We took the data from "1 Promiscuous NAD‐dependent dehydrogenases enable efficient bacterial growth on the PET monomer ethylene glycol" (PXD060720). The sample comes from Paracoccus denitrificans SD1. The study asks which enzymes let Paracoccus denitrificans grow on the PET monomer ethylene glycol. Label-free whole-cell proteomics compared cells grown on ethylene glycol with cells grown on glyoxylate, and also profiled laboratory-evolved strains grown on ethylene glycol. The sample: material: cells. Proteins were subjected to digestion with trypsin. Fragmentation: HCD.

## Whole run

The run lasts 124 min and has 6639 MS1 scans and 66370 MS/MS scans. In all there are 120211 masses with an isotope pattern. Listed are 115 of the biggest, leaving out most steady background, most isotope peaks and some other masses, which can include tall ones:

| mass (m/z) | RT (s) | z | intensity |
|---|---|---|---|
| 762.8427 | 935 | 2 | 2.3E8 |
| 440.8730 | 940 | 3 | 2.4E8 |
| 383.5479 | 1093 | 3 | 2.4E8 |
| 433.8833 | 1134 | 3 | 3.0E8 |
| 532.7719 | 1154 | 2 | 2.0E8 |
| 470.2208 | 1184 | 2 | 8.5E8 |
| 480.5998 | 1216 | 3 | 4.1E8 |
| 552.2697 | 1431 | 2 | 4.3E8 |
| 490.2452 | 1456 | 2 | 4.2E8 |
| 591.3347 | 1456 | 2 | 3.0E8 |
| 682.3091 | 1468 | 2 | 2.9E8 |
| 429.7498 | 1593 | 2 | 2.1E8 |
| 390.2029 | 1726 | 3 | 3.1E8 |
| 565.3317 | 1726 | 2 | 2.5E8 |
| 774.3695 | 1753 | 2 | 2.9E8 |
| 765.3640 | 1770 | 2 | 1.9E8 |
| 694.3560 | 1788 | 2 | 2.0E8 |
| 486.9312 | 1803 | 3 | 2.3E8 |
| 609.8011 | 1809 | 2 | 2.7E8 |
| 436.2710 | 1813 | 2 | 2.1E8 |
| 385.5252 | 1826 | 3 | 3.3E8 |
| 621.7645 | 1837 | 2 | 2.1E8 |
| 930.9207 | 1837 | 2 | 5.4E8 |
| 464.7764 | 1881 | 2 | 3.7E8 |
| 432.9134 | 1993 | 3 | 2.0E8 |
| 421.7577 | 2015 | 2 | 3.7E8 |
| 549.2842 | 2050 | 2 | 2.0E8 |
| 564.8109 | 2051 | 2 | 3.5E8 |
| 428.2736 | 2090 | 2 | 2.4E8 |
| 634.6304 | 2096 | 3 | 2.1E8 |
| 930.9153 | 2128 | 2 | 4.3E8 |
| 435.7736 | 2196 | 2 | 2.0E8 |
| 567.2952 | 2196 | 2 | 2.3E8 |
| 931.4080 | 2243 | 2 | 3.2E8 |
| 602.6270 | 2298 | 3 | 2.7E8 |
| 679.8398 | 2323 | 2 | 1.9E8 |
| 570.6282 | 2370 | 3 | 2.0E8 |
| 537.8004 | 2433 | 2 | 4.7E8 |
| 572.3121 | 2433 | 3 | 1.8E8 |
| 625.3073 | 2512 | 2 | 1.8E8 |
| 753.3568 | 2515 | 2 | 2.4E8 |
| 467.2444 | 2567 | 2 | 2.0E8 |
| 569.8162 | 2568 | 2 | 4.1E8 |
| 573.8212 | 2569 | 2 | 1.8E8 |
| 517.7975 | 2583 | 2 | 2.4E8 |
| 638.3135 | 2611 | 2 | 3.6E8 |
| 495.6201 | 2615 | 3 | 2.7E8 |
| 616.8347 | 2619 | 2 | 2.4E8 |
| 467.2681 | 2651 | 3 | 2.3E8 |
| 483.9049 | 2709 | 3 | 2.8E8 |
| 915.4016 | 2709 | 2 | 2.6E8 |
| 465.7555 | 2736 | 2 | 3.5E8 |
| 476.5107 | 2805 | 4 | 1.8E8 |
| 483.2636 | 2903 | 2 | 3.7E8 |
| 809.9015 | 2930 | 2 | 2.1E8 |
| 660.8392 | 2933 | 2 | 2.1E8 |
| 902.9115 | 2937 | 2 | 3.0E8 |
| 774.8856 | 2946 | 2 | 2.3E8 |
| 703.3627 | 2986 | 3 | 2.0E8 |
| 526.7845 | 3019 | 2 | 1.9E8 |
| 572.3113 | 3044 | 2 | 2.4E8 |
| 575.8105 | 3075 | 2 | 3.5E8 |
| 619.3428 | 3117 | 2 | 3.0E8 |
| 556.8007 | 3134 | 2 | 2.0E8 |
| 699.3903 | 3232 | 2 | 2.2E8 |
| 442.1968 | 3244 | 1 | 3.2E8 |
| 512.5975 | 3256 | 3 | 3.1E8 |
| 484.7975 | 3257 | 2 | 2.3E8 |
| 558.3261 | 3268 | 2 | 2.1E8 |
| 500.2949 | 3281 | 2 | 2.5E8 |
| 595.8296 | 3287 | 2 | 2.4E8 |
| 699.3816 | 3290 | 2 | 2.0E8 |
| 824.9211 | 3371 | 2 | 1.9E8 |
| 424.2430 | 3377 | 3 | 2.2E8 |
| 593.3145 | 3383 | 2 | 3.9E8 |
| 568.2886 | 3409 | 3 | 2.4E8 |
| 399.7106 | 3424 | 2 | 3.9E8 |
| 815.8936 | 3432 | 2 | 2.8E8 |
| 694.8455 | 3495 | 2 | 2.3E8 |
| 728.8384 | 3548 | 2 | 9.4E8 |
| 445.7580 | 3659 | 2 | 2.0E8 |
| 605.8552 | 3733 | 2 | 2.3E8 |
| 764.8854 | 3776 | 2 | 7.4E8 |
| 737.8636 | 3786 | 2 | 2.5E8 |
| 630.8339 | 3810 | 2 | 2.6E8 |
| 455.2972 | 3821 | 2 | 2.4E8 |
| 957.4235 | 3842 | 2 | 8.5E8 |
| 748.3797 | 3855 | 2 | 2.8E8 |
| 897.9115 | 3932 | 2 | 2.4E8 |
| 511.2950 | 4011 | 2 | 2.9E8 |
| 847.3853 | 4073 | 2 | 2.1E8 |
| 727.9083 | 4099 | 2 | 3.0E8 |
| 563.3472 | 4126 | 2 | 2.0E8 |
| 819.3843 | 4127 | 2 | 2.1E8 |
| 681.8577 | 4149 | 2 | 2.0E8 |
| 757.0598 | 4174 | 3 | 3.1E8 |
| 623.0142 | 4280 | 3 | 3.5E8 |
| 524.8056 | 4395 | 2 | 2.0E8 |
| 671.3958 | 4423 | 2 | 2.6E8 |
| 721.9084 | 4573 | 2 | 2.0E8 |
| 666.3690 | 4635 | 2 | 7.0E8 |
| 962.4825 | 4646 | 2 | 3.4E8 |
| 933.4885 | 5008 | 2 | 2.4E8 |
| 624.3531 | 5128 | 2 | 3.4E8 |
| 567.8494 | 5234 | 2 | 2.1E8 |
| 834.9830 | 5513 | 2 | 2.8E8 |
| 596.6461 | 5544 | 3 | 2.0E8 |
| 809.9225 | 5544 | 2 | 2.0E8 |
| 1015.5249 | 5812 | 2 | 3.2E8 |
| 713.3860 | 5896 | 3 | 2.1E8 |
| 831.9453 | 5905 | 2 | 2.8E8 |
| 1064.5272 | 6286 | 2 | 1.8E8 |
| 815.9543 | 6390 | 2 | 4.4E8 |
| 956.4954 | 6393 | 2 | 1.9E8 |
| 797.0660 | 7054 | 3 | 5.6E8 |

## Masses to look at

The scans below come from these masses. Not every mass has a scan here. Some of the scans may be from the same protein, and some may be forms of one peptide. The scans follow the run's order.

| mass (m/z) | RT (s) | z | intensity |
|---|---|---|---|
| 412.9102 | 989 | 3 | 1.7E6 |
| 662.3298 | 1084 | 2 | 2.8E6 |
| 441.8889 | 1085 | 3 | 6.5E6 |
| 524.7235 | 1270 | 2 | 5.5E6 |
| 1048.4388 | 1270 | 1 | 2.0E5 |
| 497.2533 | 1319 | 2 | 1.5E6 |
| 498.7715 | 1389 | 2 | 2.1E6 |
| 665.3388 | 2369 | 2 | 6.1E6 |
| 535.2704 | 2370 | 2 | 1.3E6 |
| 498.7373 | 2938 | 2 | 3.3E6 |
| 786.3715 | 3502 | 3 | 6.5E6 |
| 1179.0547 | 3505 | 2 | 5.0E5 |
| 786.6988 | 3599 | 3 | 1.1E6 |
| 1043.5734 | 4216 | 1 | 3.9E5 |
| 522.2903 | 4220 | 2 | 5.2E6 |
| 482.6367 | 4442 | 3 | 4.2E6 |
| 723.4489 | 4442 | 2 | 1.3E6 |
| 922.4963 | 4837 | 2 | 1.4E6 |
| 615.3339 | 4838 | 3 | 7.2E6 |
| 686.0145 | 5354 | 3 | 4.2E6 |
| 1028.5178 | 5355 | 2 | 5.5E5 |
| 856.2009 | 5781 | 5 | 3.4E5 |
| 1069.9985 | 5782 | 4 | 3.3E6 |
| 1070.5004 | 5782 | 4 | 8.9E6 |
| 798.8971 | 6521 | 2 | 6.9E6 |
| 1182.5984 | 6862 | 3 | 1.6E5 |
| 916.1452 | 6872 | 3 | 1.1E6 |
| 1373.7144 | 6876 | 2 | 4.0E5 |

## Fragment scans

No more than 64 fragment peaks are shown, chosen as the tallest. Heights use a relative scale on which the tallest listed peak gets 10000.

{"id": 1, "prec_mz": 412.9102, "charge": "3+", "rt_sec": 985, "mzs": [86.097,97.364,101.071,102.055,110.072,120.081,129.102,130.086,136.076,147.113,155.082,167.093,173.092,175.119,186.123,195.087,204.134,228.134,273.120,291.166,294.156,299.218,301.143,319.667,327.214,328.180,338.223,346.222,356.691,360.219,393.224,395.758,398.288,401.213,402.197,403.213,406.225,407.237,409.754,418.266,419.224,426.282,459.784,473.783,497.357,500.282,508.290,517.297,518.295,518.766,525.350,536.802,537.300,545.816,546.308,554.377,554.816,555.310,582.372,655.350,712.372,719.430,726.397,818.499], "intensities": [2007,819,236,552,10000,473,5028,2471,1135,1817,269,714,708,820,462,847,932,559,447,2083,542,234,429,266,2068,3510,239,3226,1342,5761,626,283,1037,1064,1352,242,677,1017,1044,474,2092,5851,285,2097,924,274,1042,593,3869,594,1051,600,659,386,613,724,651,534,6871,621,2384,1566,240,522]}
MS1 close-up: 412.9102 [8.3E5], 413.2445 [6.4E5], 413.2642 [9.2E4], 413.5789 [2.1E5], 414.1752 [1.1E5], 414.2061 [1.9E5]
Explained peaks: 86.097 (imm(L/I)), 101.071 (imm(Q)), 110.072 (imm(H)), 129.102 (y1-H2O), 130.086 (y1-NH3), 147.113 (y1), 167.093 (internal GH-CO), 186.123 (y2-H2O), 195.087 (internal GH), 204.134 (y2), 228.134 (internal VQ), 273.120 (internal QSG), 291.166 (y3), 294.156 (internal VGH), 299.218 (a3), 319.667 (y6-NH3++), 327.214 (b3), 328.180 (y6++), 356.691 (y7++), 360.219 (b7++), 393.224 (internal VVGH), 398.288 (a4), 401.213 (y4-H2O), 402.197 (y4-NH3), 406.225 (y8++), 407.237 (precursor-NH3+++), 409.754 (b8++), 419.224 (y4), 426.282 (b4), 473.783 (b9++), 497.357 (a5), 500.282 (y5-H2O), 508.290 (b10-H2O++), 517.297 (b10++), 518.295 (y5), 525.350 (b5), 536.802 (b11-H2O++), 537.300 (b11-NH3++), 554.377 (a6), 582.372 (b6), 655.350 (y6), 712.372 (y7), 719.430 (b7), 818.499 (b8)
Proposed sequence: RGLVVGHVQSGK
Conf.: almost certain, 99%
From: Endonuclease (Pden_2088, A1B3T6)

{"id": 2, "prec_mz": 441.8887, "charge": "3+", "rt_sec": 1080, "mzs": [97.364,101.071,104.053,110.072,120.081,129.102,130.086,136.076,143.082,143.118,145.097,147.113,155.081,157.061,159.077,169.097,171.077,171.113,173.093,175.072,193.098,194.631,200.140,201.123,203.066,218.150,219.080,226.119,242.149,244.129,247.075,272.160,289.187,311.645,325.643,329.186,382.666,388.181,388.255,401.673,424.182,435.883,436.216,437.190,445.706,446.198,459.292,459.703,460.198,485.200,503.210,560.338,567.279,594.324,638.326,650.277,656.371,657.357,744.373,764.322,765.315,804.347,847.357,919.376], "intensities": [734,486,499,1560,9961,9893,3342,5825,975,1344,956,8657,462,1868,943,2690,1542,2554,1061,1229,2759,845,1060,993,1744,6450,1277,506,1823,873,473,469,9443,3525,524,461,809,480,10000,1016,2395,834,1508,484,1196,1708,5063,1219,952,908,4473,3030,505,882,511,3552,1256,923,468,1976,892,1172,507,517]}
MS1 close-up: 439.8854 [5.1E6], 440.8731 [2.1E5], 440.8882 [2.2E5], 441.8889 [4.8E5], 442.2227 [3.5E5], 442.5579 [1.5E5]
Explained peaks: 120.081 (imm(F)), 129.102 (y1-H2O), 130.086 (y1-NH3), 143.082 (internal AA), 143.118 (internal AV-CO), 145.097 (y3++), 147.113 (y1), 155.081 (internal TA-H2O), 171.113 (internal AV), 173.093 (internal TA), 175.072 (a2), 194.631 (y4++), 200.140 (y2-H2O), 201.123 (y2-NH3), 203.066 (b2), 218.150 (y2), 242.149 (internal AVA), 244.129 (internal DK), 272.160 (y3-NH3), 289.187 (y3), 325.643 (b6++), 329.186 (y7-NH3++), 382.666 (b7++), 388.181 (b4), 388.255 (y4), 424.182 (b8-H2O++), 435.883 (precursor-H2O+++), 436.216 (precursor-NH3+++), 459.292 (y5), 459.703 (b9-H2O++), 485.200 (b5-H2O), 503.210 (b5), 560.338 (y6), 650.277 (b6), 656.371 (y7-H2O), 657.357 (y7-NH3), 764.322 (b7), 847.357 (b8-H2O), 919.376 (b9-NH3)
Proposed sequence: SDKGDFNTAVAAK
Conf.: almost certain, 99%
From: Endonuclease (Pden_2088, A1B3T6)

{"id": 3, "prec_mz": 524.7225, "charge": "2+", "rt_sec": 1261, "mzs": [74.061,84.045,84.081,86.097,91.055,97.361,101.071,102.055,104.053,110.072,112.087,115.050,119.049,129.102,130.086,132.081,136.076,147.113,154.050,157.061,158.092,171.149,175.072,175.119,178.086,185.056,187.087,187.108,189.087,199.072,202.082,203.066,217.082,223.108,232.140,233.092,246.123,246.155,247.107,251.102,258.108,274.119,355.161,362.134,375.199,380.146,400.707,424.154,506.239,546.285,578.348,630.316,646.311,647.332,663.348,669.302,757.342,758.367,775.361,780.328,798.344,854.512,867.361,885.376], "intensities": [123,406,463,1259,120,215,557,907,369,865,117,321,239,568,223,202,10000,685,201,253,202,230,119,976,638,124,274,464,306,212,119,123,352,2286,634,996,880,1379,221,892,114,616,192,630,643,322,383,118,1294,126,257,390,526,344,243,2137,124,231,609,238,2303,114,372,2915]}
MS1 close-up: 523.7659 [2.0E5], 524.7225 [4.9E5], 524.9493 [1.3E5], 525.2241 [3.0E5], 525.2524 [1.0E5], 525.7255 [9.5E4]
Explained peaks: 84.045 (imm(E-H2O)), 102.055 (imm(E)), 104.053 (imm(M)), 112.087 (imm(R-NH3)), 136.076 (imm(Y)), 158.092 (y1-NH3), 175.119 (y1), 189.087 (internal SE-CO), 199.072 (internal SE-H2O), 217.082 (internal SE), 223.108 (a2), 233.092 (b2-H2O), 246.155 (y2), 251.102 (b2), 362.134 (b3-H2O), 375.199 (y3), 380.146 (b3), 424.154 (internal EYM), 506.239 (y4), 669.302 (y5), 780.328 (y6-H2O), 798.344 (y6), 867.361 (y7-H2O), 885.376 (y7)
Proposed sequence: YSEYMEAR
Conf.: almost certain, 99%
From: Endonuclease (Pden_2088, A1B3T6)

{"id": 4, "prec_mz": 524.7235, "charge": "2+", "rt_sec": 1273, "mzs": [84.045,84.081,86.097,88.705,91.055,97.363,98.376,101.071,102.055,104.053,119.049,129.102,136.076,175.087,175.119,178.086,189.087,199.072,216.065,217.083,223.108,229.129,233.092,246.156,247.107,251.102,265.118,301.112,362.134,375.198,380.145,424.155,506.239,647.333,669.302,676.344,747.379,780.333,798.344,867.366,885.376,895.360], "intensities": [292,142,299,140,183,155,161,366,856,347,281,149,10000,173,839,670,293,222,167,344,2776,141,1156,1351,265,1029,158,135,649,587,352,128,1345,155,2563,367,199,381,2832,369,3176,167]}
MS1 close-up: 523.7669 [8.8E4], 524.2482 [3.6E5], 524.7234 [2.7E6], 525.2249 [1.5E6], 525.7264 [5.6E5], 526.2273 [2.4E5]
The same precursor as scan 3 and at about the same time. Recurring here: scan 3's b3, y1, y2, y3, y4, y5, y6 and y7.
Explained peaks: 84.045 (imm(E-H2O)), 102.055 (imm(E)), 104.053 (imm(M)), 136.076 (imm(Y)), 175.119 (y1), 189.087 (internal SE-CO), 199.072 (internal SE-H2O), 217.083 (internal SE), 223.108 (a2), 229.129 (y2-NH3), 233.092 (b2-H2O), 246.156 (y2), 251.102 (b2), 362.134 (b3-H2O), 375.198 (y3), 380.145 (b3), 424.155 (internal EYM), 506.239 (y4), 669.302 (y5), 780.333 (y6-H2O), 798.344 (y6), 867.366 (y7-H2O), 885.376 (y7)
Proposed sequence: YSEYMEAR
Conf.: almost certain, 99%
From: Endonuclease (Pden_2088, A1B3T6)

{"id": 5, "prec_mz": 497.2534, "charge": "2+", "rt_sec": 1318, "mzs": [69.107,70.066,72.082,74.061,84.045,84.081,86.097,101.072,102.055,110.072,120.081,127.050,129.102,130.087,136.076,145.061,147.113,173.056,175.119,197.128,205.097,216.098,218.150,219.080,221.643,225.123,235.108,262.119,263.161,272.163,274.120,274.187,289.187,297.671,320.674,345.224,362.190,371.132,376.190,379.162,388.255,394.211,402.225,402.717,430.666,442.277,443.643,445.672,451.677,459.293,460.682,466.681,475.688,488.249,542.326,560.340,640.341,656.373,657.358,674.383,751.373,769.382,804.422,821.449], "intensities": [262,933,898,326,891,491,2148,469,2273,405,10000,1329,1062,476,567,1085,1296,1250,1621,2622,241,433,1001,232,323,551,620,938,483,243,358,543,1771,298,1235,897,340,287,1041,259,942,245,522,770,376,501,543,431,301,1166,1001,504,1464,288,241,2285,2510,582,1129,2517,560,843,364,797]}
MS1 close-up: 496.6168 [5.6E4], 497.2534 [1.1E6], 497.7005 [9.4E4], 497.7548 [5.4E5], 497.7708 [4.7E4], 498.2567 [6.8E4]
Compared with scan 2, the neutral mass is about 330.15 Da lighter. Shared peaks include scan 2's y1, y2, y3, y4, y5 and y6. Shifted by that mass: that scan's b5 to 173.056 (b2 here).
Explained peaks: 72.082 (imm(V)), 74.061 (imm(T)), 84.081 (imm(K-NH3)), 120.081 (imm(F)), 129.102 (y1-H2O), 130.087 (y1-NH3), 145.061 (a2), 147.113 (y1), 173.056 (b2), 216.098 (internal NT), 218.150 (y2), 262.119 (internal FN), 272.163 (y3-NH3), 289.187 (y3), 388.255 (y4), 402.225 (y8-H2O++), 402.717 (y8-NH3++), 459.293 (y5), 488.249 (precursor-H2O++), 542.326 (y6-H2O), 560.340 (y6), 656.373 (y7-H2O), 657.358 (y7-NH3), 674.383 (y7), 804.422 (y8-NH3), 821.449 (y8)
Proposed sequence: GDFNTAVAAK
Conf.: almost certain, 99%
From: Endonuclease (Pden_2088, A1B3T6)

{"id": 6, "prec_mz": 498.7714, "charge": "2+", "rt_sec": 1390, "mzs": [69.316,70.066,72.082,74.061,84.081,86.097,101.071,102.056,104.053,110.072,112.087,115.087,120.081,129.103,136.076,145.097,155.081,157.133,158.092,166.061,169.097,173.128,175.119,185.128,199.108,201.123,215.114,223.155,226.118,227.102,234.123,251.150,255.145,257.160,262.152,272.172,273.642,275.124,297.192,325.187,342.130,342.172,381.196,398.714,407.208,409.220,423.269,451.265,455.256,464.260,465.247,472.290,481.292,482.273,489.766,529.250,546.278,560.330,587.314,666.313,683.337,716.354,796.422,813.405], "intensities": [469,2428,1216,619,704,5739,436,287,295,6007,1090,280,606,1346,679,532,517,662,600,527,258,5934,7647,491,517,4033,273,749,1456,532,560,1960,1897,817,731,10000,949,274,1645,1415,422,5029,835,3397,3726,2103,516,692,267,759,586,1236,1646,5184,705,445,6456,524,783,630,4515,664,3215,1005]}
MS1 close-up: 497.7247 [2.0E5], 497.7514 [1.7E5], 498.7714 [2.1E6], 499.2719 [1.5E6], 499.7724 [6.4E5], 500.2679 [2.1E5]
Explained peaks: 86.097 (imm(L/I)), 110.072 (imm(H)), 112.087 (imm(R-NH3)), 120.081 (imm(F)), 158.092 (y1-NH3), 173.128 (a2), 175.119 (y1), 201.123 (b2), 223.155 (internal LH-CO), 251.150 (internal LH), 262.152 (y2), 273.642 (y4++), 275.124 (internal HH), 342.172 (y5++), 398.714 (y6++), 409.220 (y3), 423.269 (a4), 451.265 (b4), 455.256 (y7++), 489.766 (precursor-H2O++), 529.250 (y4-NH3), 546.278 (y4), 666.313 (y5-NH3), 683.337 (y5), 796.422 (y6)
Proposed sequence: SILHHFSR
Conf.: almost certain, 99%
From: Endonuclease (Pden_2088, A1B3T6)

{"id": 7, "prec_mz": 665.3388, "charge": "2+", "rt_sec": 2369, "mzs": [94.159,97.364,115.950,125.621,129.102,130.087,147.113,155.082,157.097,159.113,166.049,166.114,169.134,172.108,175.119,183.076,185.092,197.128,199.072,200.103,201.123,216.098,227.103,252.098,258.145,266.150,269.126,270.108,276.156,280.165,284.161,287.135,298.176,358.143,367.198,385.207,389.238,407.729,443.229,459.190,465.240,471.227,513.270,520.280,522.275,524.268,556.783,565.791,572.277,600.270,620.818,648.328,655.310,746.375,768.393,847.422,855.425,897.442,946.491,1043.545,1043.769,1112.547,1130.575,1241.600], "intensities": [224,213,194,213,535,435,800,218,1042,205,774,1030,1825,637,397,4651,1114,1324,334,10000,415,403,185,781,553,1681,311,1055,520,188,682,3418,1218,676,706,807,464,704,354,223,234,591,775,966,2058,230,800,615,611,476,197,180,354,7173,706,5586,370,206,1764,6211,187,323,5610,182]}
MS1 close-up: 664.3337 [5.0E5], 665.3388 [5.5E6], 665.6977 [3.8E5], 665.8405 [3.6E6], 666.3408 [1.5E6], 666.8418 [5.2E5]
Explained peaks: 129.102 (y1-H2O), 130.087 (y1-NH3), 147.113 (y1), 157.097 (internal SP-CO), 169.134 (internal PV-CO), 172.108 (a2), 183.076 (b2-NH3), 185.092 (internal SP), 197.128 (internal PV), 200.103 (b2), 201.123 (internal VT), 216.098 (internal QS), 227.103 (internal PE), 258.145 (y2-H2O), 266.150 (internal SPV-H2O), 269.126 (b3-H2O), 270.108 (b3-NH3), 276.156 (y2), 280.165 (internal PVT-H2O), 284.161 (internal SPV), 287.135 (b3), 298.176 (internal PVT), 358.143 (internal PEM), 385.207 (internal SPVT), 389.238 (y3), 459.190 (internal TPEM), 465.240 (b5-H2O), 471.227 (internal PEMI), 513.270 (y9-H2O++), 520.280 (y4), 522.275 (y9++), 524.268 (internal PVTPE), 556.783 (y10-H2O++), 565.791 (y10++), 600.270 (internal PEMIE), 620.818 (y11-H2O++), 655.310 (internal PVTPEM), 746.375 (y6), 847.422 (y7), 946.491 (y8), 1043.545 (y9), 1130.575 (y10), 1241.600 (y11-NH3)
Proposed sequence: AQSPVTPEMIEK
Conf.: almost certain, 99%
From: Endonuclease (Pden_2088, A1B3T6)

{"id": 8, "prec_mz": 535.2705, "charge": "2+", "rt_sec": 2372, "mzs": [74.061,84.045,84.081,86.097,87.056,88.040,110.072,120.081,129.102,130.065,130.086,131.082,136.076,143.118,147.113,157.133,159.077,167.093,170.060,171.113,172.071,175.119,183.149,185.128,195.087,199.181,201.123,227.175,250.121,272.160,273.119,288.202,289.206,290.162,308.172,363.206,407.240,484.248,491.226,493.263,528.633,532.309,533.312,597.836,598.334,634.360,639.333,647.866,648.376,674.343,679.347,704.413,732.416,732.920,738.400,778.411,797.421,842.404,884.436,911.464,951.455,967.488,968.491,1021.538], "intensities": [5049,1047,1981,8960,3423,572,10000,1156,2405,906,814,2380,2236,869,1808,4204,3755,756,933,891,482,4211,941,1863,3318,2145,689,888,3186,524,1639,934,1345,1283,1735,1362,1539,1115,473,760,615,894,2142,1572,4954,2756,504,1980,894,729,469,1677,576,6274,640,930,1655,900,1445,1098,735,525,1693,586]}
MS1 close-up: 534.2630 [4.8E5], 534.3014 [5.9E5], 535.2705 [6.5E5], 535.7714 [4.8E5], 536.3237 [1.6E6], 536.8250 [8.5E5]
Explained peaks: 74.061 (a1), 84.081 (imm(K-NH3)), 86.097 (imm(L/I)), 87.056 (imm(N)), 129.102 (y1-H2O), 130.086 (y1-NH3), 131.082 (a2), 136.076 (imm(Y)), 147.113 (y1), 159.077 (b2), 250.121 (y2), 272.160 (internal TGL), 273.119 (b3), 363.206 (y3), 533.312 (y5), 634.360 (y6), 797.421 (y7), 911.464 (y8), 951.455 (y9-NH3), 968.491 (y9)
Proposed sequence: TGNYTGLICK
Conf.: highly likely, 90%
From: Endonuclease (Pden_2088, A1B3T6)

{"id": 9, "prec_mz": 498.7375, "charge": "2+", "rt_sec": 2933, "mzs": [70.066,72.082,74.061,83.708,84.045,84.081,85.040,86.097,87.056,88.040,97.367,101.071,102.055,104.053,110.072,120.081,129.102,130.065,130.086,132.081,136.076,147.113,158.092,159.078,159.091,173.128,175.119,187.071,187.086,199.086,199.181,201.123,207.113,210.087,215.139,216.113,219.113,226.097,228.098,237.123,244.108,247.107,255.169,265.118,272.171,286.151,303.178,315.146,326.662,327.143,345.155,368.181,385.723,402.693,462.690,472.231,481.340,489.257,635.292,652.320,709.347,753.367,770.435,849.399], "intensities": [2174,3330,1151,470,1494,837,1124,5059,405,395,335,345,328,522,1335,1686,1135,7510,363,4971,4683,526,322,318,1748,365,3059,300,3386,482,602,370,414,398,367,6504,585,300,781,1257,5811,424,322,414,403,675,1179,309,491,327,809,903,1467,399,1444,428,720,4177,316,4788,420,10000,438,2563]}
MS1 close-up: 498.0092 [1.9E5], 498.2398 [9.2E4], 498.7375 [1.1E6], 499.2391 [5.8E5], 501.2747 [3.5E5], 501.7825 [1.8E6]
Explained peaks: 74.061 (imm(T)), 84.045 (imm(Q-NH3)), 101.071 (imm(Q)), 136.076 (imm(Y)), 158.092 (y1-NH3), 159.091 (imm(W)), 175.119 (y1), 216.113 (a2), 226.097 (b2-H2O), 237.123 (internal TY-CO), 244.108 (b2), 247.107 (internal TY-H2O), 265.118 (internal TY), 286.151 (y2-NH3), 303.178 (y2), 315.146 (internal WQ), 326.662 (y4++), 327.143 (b3-H2O), 345.155 (b3), 368.181 (y5-H2O++), 472.231 (y3-NH3), 489.257 (y3), 635.292 (y4-NH3), 652.320 (y4), 753.367 (y5)
Proposed sequence: GWTYWQR
Conf.: almost certain, 99%
From: Endonuclease (Pden_2088, A1B3T6)

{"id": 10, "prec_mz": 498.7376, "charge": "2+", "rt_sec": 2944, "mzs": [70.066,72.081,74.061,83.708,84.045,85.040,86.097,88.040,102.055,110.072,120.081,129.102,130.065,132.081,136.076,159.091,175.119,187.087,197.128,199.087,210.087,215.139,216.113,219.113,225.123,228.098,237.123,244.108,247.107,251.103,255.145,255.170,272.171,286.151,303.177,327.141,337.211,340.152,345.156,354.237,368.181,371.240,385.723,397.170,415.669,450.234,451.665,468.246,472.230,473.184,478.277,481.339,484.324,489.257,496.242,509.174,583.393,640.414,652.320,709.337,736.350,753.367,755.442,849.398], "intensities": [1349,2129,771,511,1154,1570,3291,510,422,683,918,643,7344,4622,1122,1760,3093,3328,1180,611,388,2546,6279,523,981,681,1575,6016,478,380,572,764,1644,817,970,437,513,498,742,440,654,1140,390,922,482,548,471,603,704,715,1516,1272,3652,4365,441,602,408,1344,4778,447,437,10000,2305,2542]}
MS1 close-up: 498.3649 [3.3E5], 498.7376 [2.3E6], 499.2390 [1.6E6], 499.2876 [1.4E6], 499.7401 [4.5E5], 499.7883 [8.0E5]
Same precursor as scan 9 and at about the same time. Shared peaks include that scan's b2, b3, y1, y2, y3, y4 and y5.
Explained peaks: 74.061 (imm(T)), 84.045 (imm(Q-NH3)), 136.076 (imm(Y)), 159.091 (imm(W)), 175.119 (y1), 216.113 (a2), 244.108 (b2), 286.151 (y2-NH3), 303.177 (y2), 327.141 (b3-H2O), 345.156 (b3), 368.181 (y5-H2O++), 472.230 (y3-NH3), 489.257 (y3), 652.320 (y4), 753.367 (y5)
Proposed sequence: GWTYWQR
Conf.: almost certain, 99%
From: Endonuclease (Pden_2088, A1B3T6)
Probably mixed in: ELDGVLVPR, charge 2, m/z 499.29; its peaks: 272.171 (y2), 371.240 (y3), 484.324 (y4), 583.393 (y5), 640.414 (y6), 755.442 (y7)

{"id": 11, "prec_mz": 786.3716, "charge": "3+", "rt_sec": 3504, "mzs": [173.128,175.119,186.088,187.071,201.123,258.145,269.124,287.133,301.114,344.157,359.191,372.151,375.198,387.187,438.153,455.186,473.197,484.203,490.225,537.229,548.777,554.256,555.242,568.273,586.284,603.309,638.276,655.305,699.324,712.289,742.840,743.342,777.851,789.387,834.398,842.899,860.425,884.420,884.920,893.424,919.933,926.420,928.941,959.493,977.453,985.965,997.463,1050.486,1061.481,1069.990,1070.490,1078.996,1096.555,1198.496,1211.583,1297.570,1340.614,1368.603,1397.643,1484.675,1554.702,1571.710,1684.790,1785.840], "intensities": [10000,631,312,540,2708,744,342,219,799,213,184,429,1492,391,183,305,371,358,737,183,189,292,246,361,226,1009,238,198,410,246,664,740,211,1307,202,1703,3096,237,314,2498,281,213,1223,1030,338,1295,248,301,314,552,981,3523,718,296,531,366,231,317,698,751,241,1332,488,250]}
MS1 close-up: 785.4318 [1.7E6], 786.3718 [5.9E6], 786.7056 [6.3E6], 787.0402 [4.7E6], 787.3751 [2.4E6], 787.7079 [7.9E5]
Explained peaks: 173.128 (a2), 175.119 (y1), 186.088 (internal NA), 187.071 (internal GE), 201.123 (b2), 258.145 (b3), 287.133 (y2-NH3), 301.114 (internal GEN), 359.191 (a4), 372.151 (internal GENA), 375.198 (y3), 387.187 (b4), 473.197 (y4-NH3), 484.203 (b5-NH3), 490.225 (y4), 548.777 (y9++), 554.256 (b6-H2O), 555.242 (b6-NH3), 586.284 (y5-NH3), 603.309 (y5), 655.305 (b7-H2O), 699.324 (y12++), 742.840 (y13++), 743.342 (y13++ M+1), 777.851 (y14-NH3++), 789.387 (y6), 842.899 (y15++), 860.425 (y7), 884.420 (y16-H2O++), 884.920 (y16-H2O++ M+1), 893.424 (y16++), 919.933 (y17-H2O++), 928.941 (y17++), 959.493 (y8), 977.453 (y18-NH3++), 985.965 (y18++), 1050.486 (y19++), 1069.990 (y20-H2O++), 1070.490 (y20-NH3++), 1078.996 (y20++), 1096.555 (y9), 1211.583 (y10), 1340.614 (y11), 1397.643 (y12), 1484.675 (y13), 1571.710 (y14), 1684.790 (y15), 1785.840 (y16)
Proposed sequence: TVGENATLSSGEDHVAWLDAER
Conf.: almost certain, 99%
From: Endonuclease (Pden_2088, A1B3T6)

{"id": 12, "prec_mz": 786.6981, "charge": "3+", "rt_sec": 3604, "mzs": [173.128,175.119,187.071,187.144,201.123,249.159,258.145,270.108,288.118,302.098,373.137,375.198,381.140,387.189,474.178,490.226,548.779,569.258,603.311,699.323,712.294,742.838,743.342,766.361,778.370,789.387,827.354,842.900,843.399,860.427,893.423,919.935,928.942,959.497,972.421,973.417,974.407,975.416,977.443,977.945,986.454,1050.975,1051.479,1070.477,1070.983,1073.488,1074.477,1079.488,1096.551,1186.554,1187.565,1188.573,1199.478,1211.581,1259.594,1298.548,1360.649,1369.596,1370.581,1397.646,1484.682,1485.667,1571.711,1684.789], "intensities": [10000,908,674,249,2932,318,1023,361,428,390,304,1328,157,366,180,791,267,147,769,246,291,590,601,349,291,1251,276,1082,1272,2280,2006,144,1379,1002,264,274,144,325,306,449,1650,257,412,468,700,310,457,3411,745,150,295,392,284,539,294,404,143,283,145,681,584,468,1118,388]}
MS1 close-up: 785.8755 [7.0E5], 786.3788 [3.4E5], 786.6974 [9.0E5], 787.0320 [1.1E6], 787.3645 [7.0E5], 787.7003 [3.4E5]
Relative to scan 11, the neutral mass is about 0.98 Da heavier. Shared peaks include that scan's y12++, y13, y13++, y14, y15, y15++, y16++ and y17++. Shifted by that mass, divided by the ion's charge: scan 11's y18++ to 986.454, y19++ to 1050.975, y20++ to 1079.488.
Explained peaks: 173.128 (a2), 175.119 (y1), 187.071 (internal GE), 201.123 (b2), 258.145 (b3), 270.108 (internal N[+0.9840]AT-H2O), 288.118 (internal N[+0.9840]AT), 302.098 (internal GEN[+0.9840]), 373.137 (internal GEN[+0.9840]A), 375.198 (y3), 387.189 (b4), 490.226 (y4), 548.779 (y9++), 603.311 (y5), 699.323 (y12++), 742.838 (y13++), 743.342 (y13++ M+1), 789.387 (y6), 842.900 (y15++), 843.399 (y7-NH3), 860.427 (y7), 893.423 (y16++), 919.935 (y17-H2O++), 928.942 (y17++), 959.497 (y8), 977.443 (y18-H2O++), 977.945 (y18-NH3++), 986.454 (y18++), 1050.975 (y19++), 1051.479 (y19++ M+1), 1070.477 (y20-H2O++), 1070.983 (y20-NH3++), 1079.488 (y20++), 1096.551 (y9), 1211.581 (y10), 1397.646 (y12), 1484.682 (y13), 1571.711 (y14), 1684.789 (y15)
Proposed sequence: TVGEN[+0.9840]ATLSSGEDHVAWLDAER
Conf.: almost certain, 99%
From: Endonuclease (Pden_2088, A1B3T6)

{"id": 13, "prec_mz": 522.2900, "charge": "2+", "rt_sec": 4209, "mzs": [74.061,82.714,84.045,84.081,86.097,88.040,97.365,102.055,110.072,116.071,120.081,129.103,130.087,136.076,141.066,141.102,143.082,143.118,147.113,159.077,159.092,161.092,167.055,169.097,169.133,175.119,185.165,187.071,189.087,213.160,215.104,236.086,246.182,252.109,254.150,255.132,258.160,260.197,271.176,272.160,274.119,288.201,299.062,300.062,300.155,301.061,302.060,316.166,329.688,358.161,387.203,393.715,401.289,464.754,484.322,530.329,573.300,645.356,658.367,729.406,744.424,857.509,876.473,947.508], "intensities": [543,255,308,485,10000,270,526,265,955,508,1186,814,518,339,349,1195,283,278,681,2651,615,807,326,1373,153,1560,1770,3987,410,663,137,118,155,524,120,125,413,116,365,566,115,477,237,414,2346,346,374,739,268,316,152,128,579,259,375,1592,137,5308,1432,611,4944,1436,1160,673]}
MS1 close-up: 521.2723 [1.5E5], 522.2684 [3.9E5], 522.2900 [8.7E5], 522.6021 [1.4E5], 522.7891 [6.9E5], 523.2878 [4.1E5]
Explained peaks: 84.045 (imm(E-H2O)), 86.097 (imm(L/I)), 88.040 (a1), 102.055 (imm(E)), 159.077 (a2), 175.119 (y1), 185.165 (internal LV-CO), 187.071 (b2), 213.160 (internal LV), 215.104 (internal VD), 271.176 (y2-NH3), 272.160 (a3), 288.201 (y2), 300.155 (b3), 358.161 (internal DEL), 401.289 (y3), 530.329 (y4), 645.356 (y5), 744.424 (y6), 857.509 (y7)
Proposed sequence: DALVDELIR
Conf.: almost certain, 99%
From: Endonuclease (Pden_2088, A1B3T6)

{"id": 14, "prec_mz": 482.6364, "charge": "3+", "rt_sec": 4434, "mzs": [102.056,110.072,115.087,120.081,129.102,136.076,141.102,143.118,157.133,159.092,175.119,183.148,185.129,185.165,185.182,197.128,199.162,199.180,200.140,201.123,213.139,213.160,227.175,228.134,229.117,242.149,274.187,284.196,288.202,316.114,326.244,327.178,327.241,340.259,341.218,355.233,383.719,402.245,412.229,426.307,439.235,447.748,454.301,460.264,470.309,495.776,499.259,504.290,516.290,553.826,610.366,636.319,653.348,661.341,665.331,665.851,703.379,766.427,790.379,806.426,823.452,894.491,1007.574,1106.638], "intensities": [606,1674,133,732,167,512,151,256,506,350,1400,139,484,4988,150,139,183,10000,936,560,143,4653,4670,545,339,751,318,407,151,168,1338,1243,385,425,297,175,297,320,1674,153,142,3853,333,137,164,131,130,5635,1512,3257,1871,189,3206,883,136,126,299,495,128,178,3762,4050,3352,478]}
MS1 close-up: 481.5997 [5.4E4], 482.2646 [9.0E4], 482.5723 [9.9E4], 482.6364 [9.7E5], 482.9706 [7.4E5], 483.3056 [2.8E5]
Explained peaks: 110.072 (imm(H)), 157.133 (internal LA-CO), 175.119 (y1), 185.129 (internal LA), 185.165 (internal IV-CO), 199.180 (a2), 200.140 (internal NL-CO), 213.160 (internal IV), 227.175 (b2), 228.134 (internal NL), 242.149 (internal LAG), 284.196 (internal VLA), 288.202 (y2), 326.244 (internal IIV), 327.178 (y5++), 340.259 (b3), 341.218 (internal VLAG), 355.233 (internal LAGL), 383.719 (y6++), 402.245 (y3), 412.229 (y7++), 439.235 (y8-NH3++), 447.748 (y8++), 495.776 (y9-NH3++), 499.259 (y4-NH3), 504.290 (y9++), 516.290 (y4), 553.826 (y10++), 610.366 (y11++), 636.319 (y5-NH3), 653.348 (y5), 766.427 (y6), 806.426 (y7-NH3), 823.452 (y7), 894.491 (y8), 1007.574 (y9), 1106.638 (y10)
Proposed sequence: IIIVLAGLHNNLR
Conf.: almost certain, 99%
From: Endonuclease (Pden_2088, A1B3T6)

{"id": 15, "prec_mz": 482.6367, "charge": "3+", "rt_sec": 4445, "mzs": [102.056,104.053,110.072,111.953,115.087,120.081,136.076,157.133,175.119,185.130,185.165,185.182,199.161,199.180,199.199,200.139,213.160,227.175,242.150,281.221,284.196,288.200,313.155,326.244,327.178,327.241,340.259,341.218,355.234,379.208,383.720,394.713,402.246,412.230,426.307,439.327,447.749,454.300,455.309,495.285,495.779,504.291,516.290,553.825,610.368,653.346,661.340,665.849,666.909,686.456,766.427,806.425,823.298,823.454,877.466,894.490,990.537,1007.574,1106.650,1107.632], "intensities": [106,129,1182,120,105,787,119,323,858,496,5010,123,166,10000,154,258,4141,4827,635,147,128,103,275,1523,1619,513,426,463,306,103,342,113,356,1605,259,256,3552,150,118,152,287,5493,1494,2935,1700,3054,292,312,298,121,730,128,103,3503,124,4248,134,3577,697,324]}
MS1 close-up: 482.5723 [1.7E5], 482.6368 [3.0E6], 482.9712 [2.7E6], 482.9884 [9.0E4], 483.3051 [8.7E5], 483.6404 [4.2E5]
Same precursor as scan 14 and at about the same time. The peaks in common include scan 14's y7++, y8, y8++, y9, y9++, y10, y10++ and y11++.
Explained peaks: 110.072 (imm(H)), 157.133 (internal LA-CO), 175.119 (y1), 185.130 (internal LA), 185.165 (internal IV-CO), 199.180 (a2), 213.160 (internal IV), 227.175 (b2), 242.150 (internal LAG), 284.196 (internal VLA), 288.200 (y2), 326.244 (internal IIV), 327.178 (y5++), 340.259 (b3), 341.218 (internal VLAG), 355.234 (internal LAGL), 379.208 (internal AGLH), 383.720 (y6++), 402.246 (y3), 412.230 (y7++), 439.327 (b4), 447.749 (y8++), 495.779 (y9-NH3++), 504.291 (y9++), 516.290 (y4), 553.825 (y10++), 610.368 (y11++), 653.346 (y5), 666.909 (y12++), 766.427 (y6), 806.425 (y7-NH3), 823.454 (y7), 877.466 (y8-NH3), 894.490 (y8), 1007.574 (y9), 1106.650 (y10)
Proposed sequence: IIIVLAGLHNNLR
Conf.: almost certain, 99%
From: Endonuclease (Pden_2088, A1B3T6)

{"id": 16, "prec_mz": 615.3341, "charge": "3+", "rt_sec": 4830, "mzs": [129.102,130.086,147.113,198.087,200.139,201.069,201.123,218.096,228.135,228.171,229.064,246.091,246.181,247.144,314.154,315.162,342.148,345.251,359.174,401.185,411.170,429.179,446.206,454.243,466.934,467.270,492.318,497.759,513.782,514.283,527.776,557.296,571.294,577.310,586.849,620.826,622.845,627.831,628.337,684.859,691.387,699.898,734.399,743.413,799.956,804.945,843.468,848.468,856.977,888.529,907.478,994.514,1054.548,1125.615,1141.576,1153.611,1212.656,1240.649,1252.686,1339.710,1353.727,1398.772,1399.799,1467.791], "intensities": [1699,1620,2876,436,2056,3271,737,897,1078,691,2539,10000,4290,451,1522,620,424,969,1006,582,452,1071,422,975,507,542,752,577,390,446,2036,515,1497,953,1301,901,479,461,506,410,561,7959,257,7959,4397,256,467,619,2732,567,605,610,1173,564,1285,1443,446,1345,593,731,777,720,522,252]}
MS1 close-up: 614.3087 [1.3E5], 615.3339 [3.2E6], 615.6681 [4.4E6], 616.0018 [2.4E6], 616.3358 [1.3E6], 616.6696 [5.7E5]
Explained peaks: 129.102 (y1-H2O), 130.086 (y1-NH3), 147.113 (y1), 200.139 (internal NI-CO), 201.123 (internal IS), 218.096 (a2), 228.135 (internal NI), 228.171 (y2-H2O), 229.064 (b2-NH3), 246.091 (b2), 246.181 (y2), 247.144 (internal FV), 342.148 (b3-NH3), 345.251 (y3), 359.174 (b3), 429.179 (b4-NH3), 446.206 (b4), 492.318 (y4), 586.849 (y9++), 691.387 (y11-NH3++), 699.898 (y11++), 743.413 (y12++), 799.956 (y13++), 848.468 (y14-NH3++), 856.977 (y14++), 888.529 (y7)
Proposed sequence: MNISPEQRPWLFVVK
Conf.: almost certain, 99%
From: Endonuclease (Pden_2088, A1B3T6)

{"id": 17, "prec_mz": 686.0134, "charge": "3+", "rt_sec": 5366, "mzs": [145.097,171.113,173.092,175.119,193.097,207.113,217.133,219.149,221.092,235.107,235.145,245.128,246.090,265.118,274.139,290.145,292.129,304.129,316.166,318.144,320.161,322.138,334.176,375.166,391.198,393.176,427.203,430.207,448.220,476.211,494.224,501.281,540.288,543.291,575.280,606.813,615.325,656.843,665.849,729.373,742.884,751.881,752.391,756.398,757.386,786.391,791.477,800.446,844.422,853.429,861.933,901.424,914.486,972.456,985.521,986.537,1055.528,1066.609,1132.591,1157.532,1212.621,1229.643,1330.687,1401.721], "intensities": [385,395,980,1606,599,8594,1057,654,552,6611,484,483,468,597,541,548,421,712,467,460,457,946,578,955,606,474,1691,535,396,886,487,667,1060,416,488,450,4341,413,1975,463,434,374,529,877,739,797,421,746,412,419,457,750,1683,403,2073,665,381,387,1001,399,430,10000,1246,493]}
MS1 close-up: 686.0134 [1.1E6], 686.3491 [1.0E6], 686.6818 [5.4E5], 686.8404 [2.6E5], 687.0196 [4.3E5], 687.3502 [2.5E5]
Explained peaks: 145.097 (internal TA-CO), 173.092 (internal TA), 175.119 (y1), 193.097 (internal GY-CO), 207.113 (a2), 217.133 (internal PF-CO), 221.092 (internal GY), 235.107 (b2), 245.128 (internal PF), 265.118 (internal YT), 274.139 (internal TAT), 290.145 (y2), 304.129 (internal GYT-H2O), 316.166 (b3-H2O), 320.161 (internal YVG), 322.138 (internal GYT), 334.176 (b3), 391.198 (b4), 393.176 (internal GYTA), 427.203 (y3), 430.207 (internal PFAN), 540.288 (y4), 543.291 (internal PFANI), 606.813 (y10-NH3++), 615.325 (y10++), 656.843 (y11-H2O++), 665.849 (y11++), 742.884 (y13-H2O++), 800.446 (y6), 861.933 (y15++), 914.486 (y7), 985.521 (y8), 1132.591 (y9), 1212.621 (y10-NH3), 1229.643 (y10), 1330.687 (y11), 1401.721 (y12)
Proposed sequence: AYVGYTATPFANIFIHDR
Conf.: almost certain, 99%
From: Endonuclease (Pden_2088, A1B3T6)

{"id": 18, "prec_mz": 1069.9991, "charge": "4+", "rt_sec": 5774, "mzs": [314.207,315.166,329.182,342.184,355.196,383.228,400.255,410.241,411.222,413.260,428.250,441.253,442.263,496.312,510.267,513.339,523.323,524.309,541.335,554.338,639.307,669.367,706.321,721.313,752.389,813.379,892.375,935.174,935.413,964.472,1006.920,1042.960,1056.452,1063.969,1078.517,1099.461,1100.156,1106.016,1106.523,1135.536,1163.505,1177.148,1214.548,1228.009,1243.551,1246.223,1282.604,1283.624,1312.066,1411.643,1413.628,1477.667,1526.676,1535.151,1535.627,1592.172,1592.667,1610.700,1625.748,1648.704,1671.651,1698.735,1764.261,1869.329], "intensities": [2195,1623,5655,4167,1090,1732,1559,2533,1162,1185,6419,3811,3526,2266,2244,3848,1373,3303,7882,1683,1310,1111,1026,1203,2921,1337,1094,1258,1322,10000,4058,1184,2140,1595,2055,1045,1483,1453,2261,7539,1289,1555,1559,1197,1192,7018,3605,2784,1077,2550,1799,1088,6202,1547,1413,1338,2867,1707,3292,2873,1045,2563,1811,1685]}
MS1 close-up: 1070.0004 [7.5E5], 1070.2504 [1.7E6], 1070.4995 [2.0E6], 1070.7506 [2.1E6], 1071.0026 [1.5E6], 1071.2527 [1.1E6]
Explained peaks: 314.207 (b3), 315.166 (internal VTN), 329.182 (internal TNL), 342.184 (internal PLM), 355.196 (y3-H2O), 400.255 (a4), 410.241 (b4-H2O), 411.222 (b4-NH3), 428.250 (b4), 441.253 (internal PLMV), 510.267 (y4), 513.339 (a5), 523.323 (b5-H2O), 524.309 (b5-NH3), 541.335 (b5), 554.338 (internal PLMVI), 639.307 (y5), 669.367 (internal PLMVID), 706.321 (y12++), 721.313 (internal PDLEHE), 752.389 (y6), 813.379 (y14++), 964.472 (y8), 1063.969 (y19++), 1078.517 (y9), 1099.461 (y30+++), 1135.536 (y10), 1214.548 (y22++), 1246.223 (y34+++), 1282.604 (y11), 1411.643 (y12), 1526.676 (y13), 1592.172 (y29++), 1592.667 (y29++ M+1), 1625.748 (y14), 1648.704 (y30++)
Proposed sequence: LVTNLPLMVIDDESDHGSVDTGEDVVDEFGNPDLEHEPK
Conf.: highly likely, 90%
From: Endonuclease (Pden_2088, A1B3T6)

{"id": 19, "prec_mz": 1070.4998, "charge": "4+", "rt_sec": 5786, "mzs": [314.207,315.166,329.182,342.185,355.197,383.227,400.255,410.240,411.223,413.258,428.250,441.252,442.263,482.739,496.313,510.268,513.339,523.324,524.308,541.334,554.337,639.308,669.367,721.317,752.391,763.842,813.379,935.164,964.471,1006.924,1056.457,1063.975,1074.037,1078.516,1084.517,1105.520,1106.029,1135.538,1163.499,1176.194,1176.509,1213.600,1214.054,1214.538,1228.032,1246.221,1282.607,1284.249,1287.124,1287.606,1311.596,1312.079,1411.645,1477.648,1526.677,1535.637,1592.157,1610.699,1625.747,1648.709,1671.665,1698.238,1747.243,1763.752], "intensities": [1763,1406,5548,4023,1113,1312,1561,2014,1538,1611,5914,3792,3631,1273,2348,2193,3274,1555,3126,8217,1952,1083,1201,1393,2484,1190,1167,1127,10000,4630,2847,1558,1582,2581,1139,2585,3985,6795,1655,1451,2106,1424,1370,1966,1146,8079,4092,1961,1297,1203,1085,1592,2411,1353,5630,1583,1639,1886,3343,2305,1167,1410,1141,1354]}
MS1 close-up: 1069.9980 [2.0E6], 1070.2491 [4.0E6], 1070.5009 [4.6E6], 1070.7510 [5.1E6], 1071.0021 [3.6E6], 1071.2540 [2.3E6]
Explained peaks: 314.207 (b3), 315.166 (internal VTN), 329.182 (internal TNL), 342.185 (internal PLM), 355.197 (y3-H2O), 400.255 (a4), 410.240 (b4-H2O), 411.223 (b4-NH3), 428.250 (b4), 441.252 (internal PLMV), 482.739 (y8++), 510.268 (y4), 513.339 (a5), 523.324 (b5-H2O), 524.308 (b5-NH3), 541.334 (b5), 554.337 (internal PLMVI), 639.308 (y5), 669.367 (internal PLMVID), 721.317 (internal PDLEHE), 752.391 (y6), 763.842 (y13++), 813.379 (y14++), 964.471 (y8), 1063.975 (y19++), 1078.516 (y9), 1135.538 (y10), 1214.538 (y22++), 1246.221 (y34+++), 1282.607 (y11), 1311.596 (y24++), 1411.645 (y12), 1526.677 (y13), 1592.157 (y29++), 1625.747 (y14), 1648.709 (y30++), 1698.238 (y31++), 1763.752 (y32++)
Proposed sequence: LVTNLPLMVIDDESDHGSVDTGEDVVDEFGNPDLEHEPK via the M+2 peak
Conf.: almost certain, 99%
From: Endonuclease (Pden_2088, A1B3T6)

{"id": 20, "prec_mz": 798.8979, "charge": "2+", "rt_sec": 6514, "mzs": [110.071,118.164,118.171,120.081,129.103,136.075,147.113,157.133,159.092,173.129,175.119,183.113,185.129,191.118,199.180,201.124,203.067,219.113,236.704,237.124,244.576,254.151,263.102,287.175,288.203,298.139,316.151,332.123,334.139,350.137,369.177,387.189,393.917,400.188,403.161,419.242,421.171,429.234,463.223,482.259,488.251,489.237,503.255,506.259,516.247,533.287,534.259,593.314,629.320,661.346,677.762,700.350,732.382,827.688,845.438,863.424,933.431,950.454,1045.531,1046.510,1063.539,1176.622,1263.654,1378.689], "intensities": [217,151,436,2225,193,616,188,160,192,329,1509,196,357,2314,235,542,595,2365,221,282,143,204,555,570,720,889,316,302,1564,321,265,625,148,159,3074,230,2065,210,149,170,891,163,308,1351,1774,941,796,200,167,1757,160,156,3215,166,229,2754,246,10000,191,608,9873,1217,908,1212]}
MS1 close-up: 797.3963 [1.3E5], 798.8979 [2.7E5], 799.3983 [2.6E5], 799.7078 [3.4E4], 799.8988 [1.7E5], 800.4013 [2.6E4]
Explained peaks: 120.081 (imm(F)), 173.129 (internal SI-CO), 175.119 (y1), 183.113 (internal SI-H2O), 191.118 (a2), 201.124 (internal SI), 203.067 (internal DS), 219.113 (b2), 263.102 (internal FD), 288.203 (y2), 298.139 (internal DSI-H2O), 316.151 (internal DSI), 332.123 (internal FDS-H2O), 334.139 (b3), 350.137 (internal FDS), 403.161 (b4-H2O), 419.242 (y3), 421.171 (b4), 429.234 (internal DSIL), 506.259 (a5), 516.247 (b5-H2O), 533.287 (y4), 534.259 (b5), 661.346 (y5), 732.382 (y6), 863.424 (y7), 933.431 (y8-NH3), 950.454 (y8), 1045.531 (y9-H2O), 1063.539 (y9), 1176.622 (y10), 1263.654 (y11), 1378.689 (y12)
Proposed sequence: AFDSILSMAQNMLR
Conf.: almost certain, 99%
From: Endonuclease (Pden_2088, A1B3T6)

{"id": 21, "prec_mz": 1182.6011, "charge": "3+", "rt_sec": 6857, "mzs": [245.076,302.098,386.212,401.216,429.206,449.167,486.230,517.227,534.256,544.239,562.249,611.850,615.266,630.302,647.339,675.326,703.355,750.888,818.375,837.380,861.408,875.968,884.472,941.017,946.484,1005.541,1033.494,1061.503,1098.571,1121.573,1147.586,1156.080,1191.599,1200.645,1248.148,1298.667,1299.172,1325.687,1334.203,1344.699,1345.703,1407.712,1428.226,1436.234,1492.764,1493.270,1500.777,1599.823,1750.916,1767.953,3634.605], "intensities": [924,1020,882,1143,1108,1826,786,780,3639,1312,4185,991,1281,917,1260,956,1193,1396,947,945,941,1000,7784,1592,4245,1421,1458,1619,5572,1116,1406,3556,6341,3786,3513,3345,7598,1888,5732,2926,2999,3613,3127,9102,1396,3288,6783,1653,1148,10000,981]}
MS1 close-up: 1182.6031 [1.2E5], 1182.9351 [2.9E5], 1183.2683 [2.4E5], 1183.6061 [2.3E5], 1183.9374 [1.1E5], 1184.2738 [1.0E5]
Explained peaks: 245.076 (internal DE), 302.098 (internal DEG), 386.212 (y3), 449.167 (internal DEGF), 534.256 (a5), 544.239 (b5-H2O), 562.249 (b5), 647.339 (a6), 675.326 (b6), 703.355 (y6), 750.888 (y14++), 818.375 (y7), 861.408 (b8-H2O), 875.968 (y17-NH3++), 884.472 (y17++), 941.017 (y18++), 946.484 (y8), 1005.541 (y19++), 1033.494 (b10-H2O), 1061.503 (y9), 1098.571 (y21++), 1147.586 (y22-NH3++), 1156.080 (y22++), 1191.599 (y23++), 1248.148 (y24++), 1298.667 (y25++), 1299.172 (y25++ M+1), 1325.687 (y26-NH3++), 1334.203 (y26++), 1344.699 (y12), 1345.703 (y12 M+1), 1407.712 (y27++), 1436.234 (y28++), 1492.764 (y29++), 1493.270 (y29++ M+1), 1500.777 (y14), 1599.823 (y15), 1750.916 (y17-NH3), 1767.953 (y17)
Proposed sequence: LDEGFLGFATIADADELPAVGVGLIDKDMSVRPN
Conf.: almost certain, 99%
From: Endonuclease (Pden_2088, A1B3T6)

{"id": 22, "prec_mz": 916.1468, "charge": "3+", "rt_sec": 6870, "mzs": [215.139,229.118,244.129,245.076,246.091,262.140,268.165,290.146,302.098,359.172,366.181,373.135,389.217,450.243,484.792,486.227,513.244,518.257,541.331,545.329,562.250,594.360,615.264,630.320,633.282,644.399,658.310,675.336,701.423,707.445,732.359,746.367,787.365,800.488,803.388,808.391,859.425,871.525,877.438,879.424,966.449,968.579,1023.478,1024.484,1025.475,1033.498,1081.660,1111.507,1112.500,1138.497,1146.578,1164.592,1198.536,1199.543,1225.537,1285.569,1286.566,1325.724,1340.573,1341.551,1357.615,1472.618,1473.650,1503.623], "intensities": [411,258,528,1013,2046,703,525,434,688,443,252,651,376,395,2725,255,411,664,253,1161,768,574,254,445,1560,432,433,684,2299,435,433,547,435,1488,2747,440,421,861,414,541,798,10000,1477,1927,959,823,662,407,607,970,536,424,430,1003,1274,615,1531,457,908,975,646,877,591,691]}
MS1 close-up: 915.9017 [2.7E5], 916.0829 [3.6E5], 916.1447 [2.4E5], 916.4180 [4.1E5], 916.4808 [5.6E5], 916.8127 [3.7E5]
Compared with scan 21, the neutral mass is about 799.36 Da lighter. Shared peaks include scan 21's b5 and b6. Moved by the same mass, divided by the ion's charge: that scan's y9 to 262.140 (y2 here), y12 to 545.329 (y5 here), y14 to 701.423 (y7 here), y17 to 968.579 (y10 here), y17++ to 484.792 (y10++ here).
Explained peaks: 215.139 (internal TI), 229.118 (b2), 244.129 (y2-H2O), 245.076 (internal DE), 262.140 (y2), 268.165 (internal PAV), 302.098 (internal DEG), 373.135 (internal ADAD), 389.217 (internal LGFA), 484.792 (y10++), 541.331 (y11++), 545.329 (y5), 562.250 (b5), 644.399 (y6), 675.336 (b6), 701.423 (y7), 732.359 (b7), 800.488 (y8), 871.525 (y9), 879.424 (b8), 968.579 (y10), 1033.498 (b10-H2O), 1081.660 (y11), 1146.578 (b11-H2O), 1164.592 (b11), 1325.724 (y13)
Proposed sequence: LDEGFLGFATIADADELPAVGVGLIDK
Conf.: almost certain, 99%
From: Endonuclease (Pden_2088, A1B3T6)

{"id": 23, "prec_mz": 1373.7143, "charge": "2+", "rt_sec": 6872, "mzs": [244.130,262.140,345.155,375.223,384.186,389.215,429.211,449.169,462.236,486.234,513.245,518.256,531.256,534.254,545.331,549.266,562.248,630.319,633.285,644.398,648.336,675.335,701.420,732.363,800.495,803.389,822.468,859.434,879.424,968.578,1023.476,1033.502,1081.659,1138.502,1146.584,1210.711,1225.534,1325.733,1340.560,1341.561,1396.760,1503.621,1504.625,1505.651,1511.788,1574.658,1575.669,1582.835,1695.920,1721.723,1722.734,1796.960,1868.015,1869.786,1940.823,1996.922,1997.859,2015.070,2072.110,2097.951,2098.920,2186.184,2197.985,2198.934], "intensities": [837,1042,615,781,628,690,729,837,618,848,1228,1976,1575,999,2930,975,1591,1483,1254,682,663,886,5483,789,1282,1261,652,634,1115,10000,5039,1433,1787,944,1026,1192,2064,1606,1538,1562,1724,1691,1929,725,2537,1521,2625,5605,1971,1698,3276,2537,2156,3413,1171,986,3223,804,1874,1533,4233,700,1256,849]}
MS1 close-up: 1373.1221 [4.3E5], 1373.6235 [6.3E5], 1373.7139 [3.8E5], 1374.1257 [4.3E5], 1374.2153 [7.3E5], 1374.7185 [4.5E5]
Same neutral mass as scan 22, in a different charge state and at about the same time. Shared peaks include scan 22's y2, y5, y6, y7, y8, y10, y11 and y13.
Explained peaks: 244.130 (y2-H2O), 262.140 (y2), 375.223 (y3), 389.215 (internal LGFA), 449.169 (internal DEGF), 534.254 (a5), 545.331 (y5), 562.248 (b5), 644.398 (y6), 675.335 (b6), 701.420 (y7), 732.363 (b7), 800.495 (y8), 879.424 (b8), 968.578 (y10), 1033.502 (b10-H2O), 1081.659 (y11), 1146.584 (b11-H2O), 1210.711 (y12), 1325.733 (y13), 1396.760 (y14), 1511.788 (y15), 1582.835 (y16), 1695.920 (y17), 1796.960 (y18), 1868.015 (y19), 2015.070 (y20), 2072.110 (y21)
Proposed sequence: LDEGFLGFATIADADELPAVGVGLIDK
Conf.: almost certain, 99%
From: Endonuclease (Pden_2088, A1B3T6)

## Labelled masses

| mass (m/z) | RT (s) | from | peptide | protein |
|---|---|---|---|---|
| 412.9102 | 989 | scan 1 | RGLVVGHVQSGK | Endonuclease (A1B3T6) |
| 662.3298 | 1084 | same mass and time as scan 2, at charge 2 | SDKGDFNTAVAAK | Endonuclease (A1B3T6) |
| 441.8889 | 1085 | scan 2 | SDKGDFNTAVAAK | Endonuclease (A1B3T6) |
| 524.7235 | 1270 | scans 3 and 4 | YSEYMEAR | Endonuclease (A1B3T6) |
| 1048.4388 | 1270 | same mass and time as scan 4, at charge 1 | YSEYMEAR | Endonuclease (A1B3T6) |
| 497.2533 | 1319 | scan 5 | GDFNTAVAAK | Endonuclease (A1B3T6) |
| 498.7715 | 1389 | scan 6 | SILHHFSR | Endonuclease (A1B3T6) |
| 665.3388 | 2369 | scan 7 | AQSPVTPEMIEK | Endonuclease (A1B3T6) |
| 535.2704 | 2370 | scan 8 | TGNYTGLICK | Endonuclease (A1B3T6) |
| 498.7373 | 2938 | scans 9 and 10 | GWTYWQR | Endonuclease (A1B3T6) |
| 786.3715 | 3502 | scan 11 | TVGENATLSSGEDHVAWLDAER | Endonuclease (A1B3T6) |
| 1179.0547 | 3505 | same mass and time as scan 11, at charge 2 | TVGENATLSSGEDHVAWLDAER | Endonuclease (A1B3T6) |
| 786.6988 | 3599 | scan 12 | TVGEN[+0.9840]ATLSSGEDHVAWLDAER | Endonuclease (A1B3T6) |
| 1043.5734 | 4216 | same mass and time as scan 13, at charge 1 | DALVDELIR | Endonuclease (A1B3T6) |
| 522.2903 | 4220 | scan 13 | DALVDELIR | Endonuclease (A1B3T6) |
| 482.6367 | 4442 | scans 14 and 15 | IIIVLAGLHNNLR | Endonuclease (A1B3T6) |
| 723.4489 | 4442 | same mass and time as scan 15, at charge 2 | IIIVLAGLHNNLR | Endonuclease (A1B3T6) |
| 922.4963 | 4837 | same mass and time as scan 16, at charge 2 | MNISPEQRPWLFVVK | Endonuclease (A1B3T6) |
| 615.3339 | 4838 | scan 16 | MNISPEQRPWLFVVK | Endonuclease (A1B3T6) |
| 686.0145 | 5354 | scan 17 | AYVGYTATPFANIFIHDR | Endonuclease (A1B3T6) |
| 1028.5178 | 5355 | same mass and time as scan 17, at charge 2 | AYVGYTATPFANIFIHDR | Endonuclease (A1B3T6) |
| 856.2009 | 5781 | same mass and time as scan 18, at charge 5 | LVTNLPLMVIDDESDHGSVDTGEDVVDEFGNPDLEHEPK | Endonuclease (A1B3T6) |
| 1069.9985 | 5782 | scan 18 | LVTNLPLMVIDDESDHGSVDTGEDVVDEFGNPDLEHEPK | Endonuclease (A1B3T6) |
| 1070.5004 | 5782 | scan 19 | LVTNLPLMVIDDESDHGSVDTGEDVVDEFGNPDLEHEPK via the M+2 peak | Endonuclease (A1B3T6) |
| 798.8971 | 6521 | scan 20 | AFDSILSMAQNMLR | Endonuclease (A1B3T6) |
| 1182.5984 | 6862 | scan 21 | LDEGFLGFATIADADELPAVGVGLIDKDMSVRPN | Endonuclease (A1B3T6) |
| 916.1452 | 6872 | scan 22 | LDEGFLGFATIADADELPAVGVGLIDK | Endonuclease (A1B3T6) |
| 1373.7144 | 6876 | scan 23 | LDEGFLGFATIADADELPAVGVGLIDK | Endonuclease (A1B3T6) |

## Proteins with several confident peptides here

- Scans 1, 2, 3, 4, 5, 6, 7, 8, 9, 10, 11, 12, 13, 14, 15, 16, 17, 18, 19, 20, 21, 22 and 23: 17 peptides of Endonuclease (Pden_2088, A1B3T6). These scans cover residues 8-21, 27-38, 57-65, 70-91, 94-108, 140-161, 169-181, 188-221, 227-254, 283-321, 329-336 and 338-355 of its 955 residues.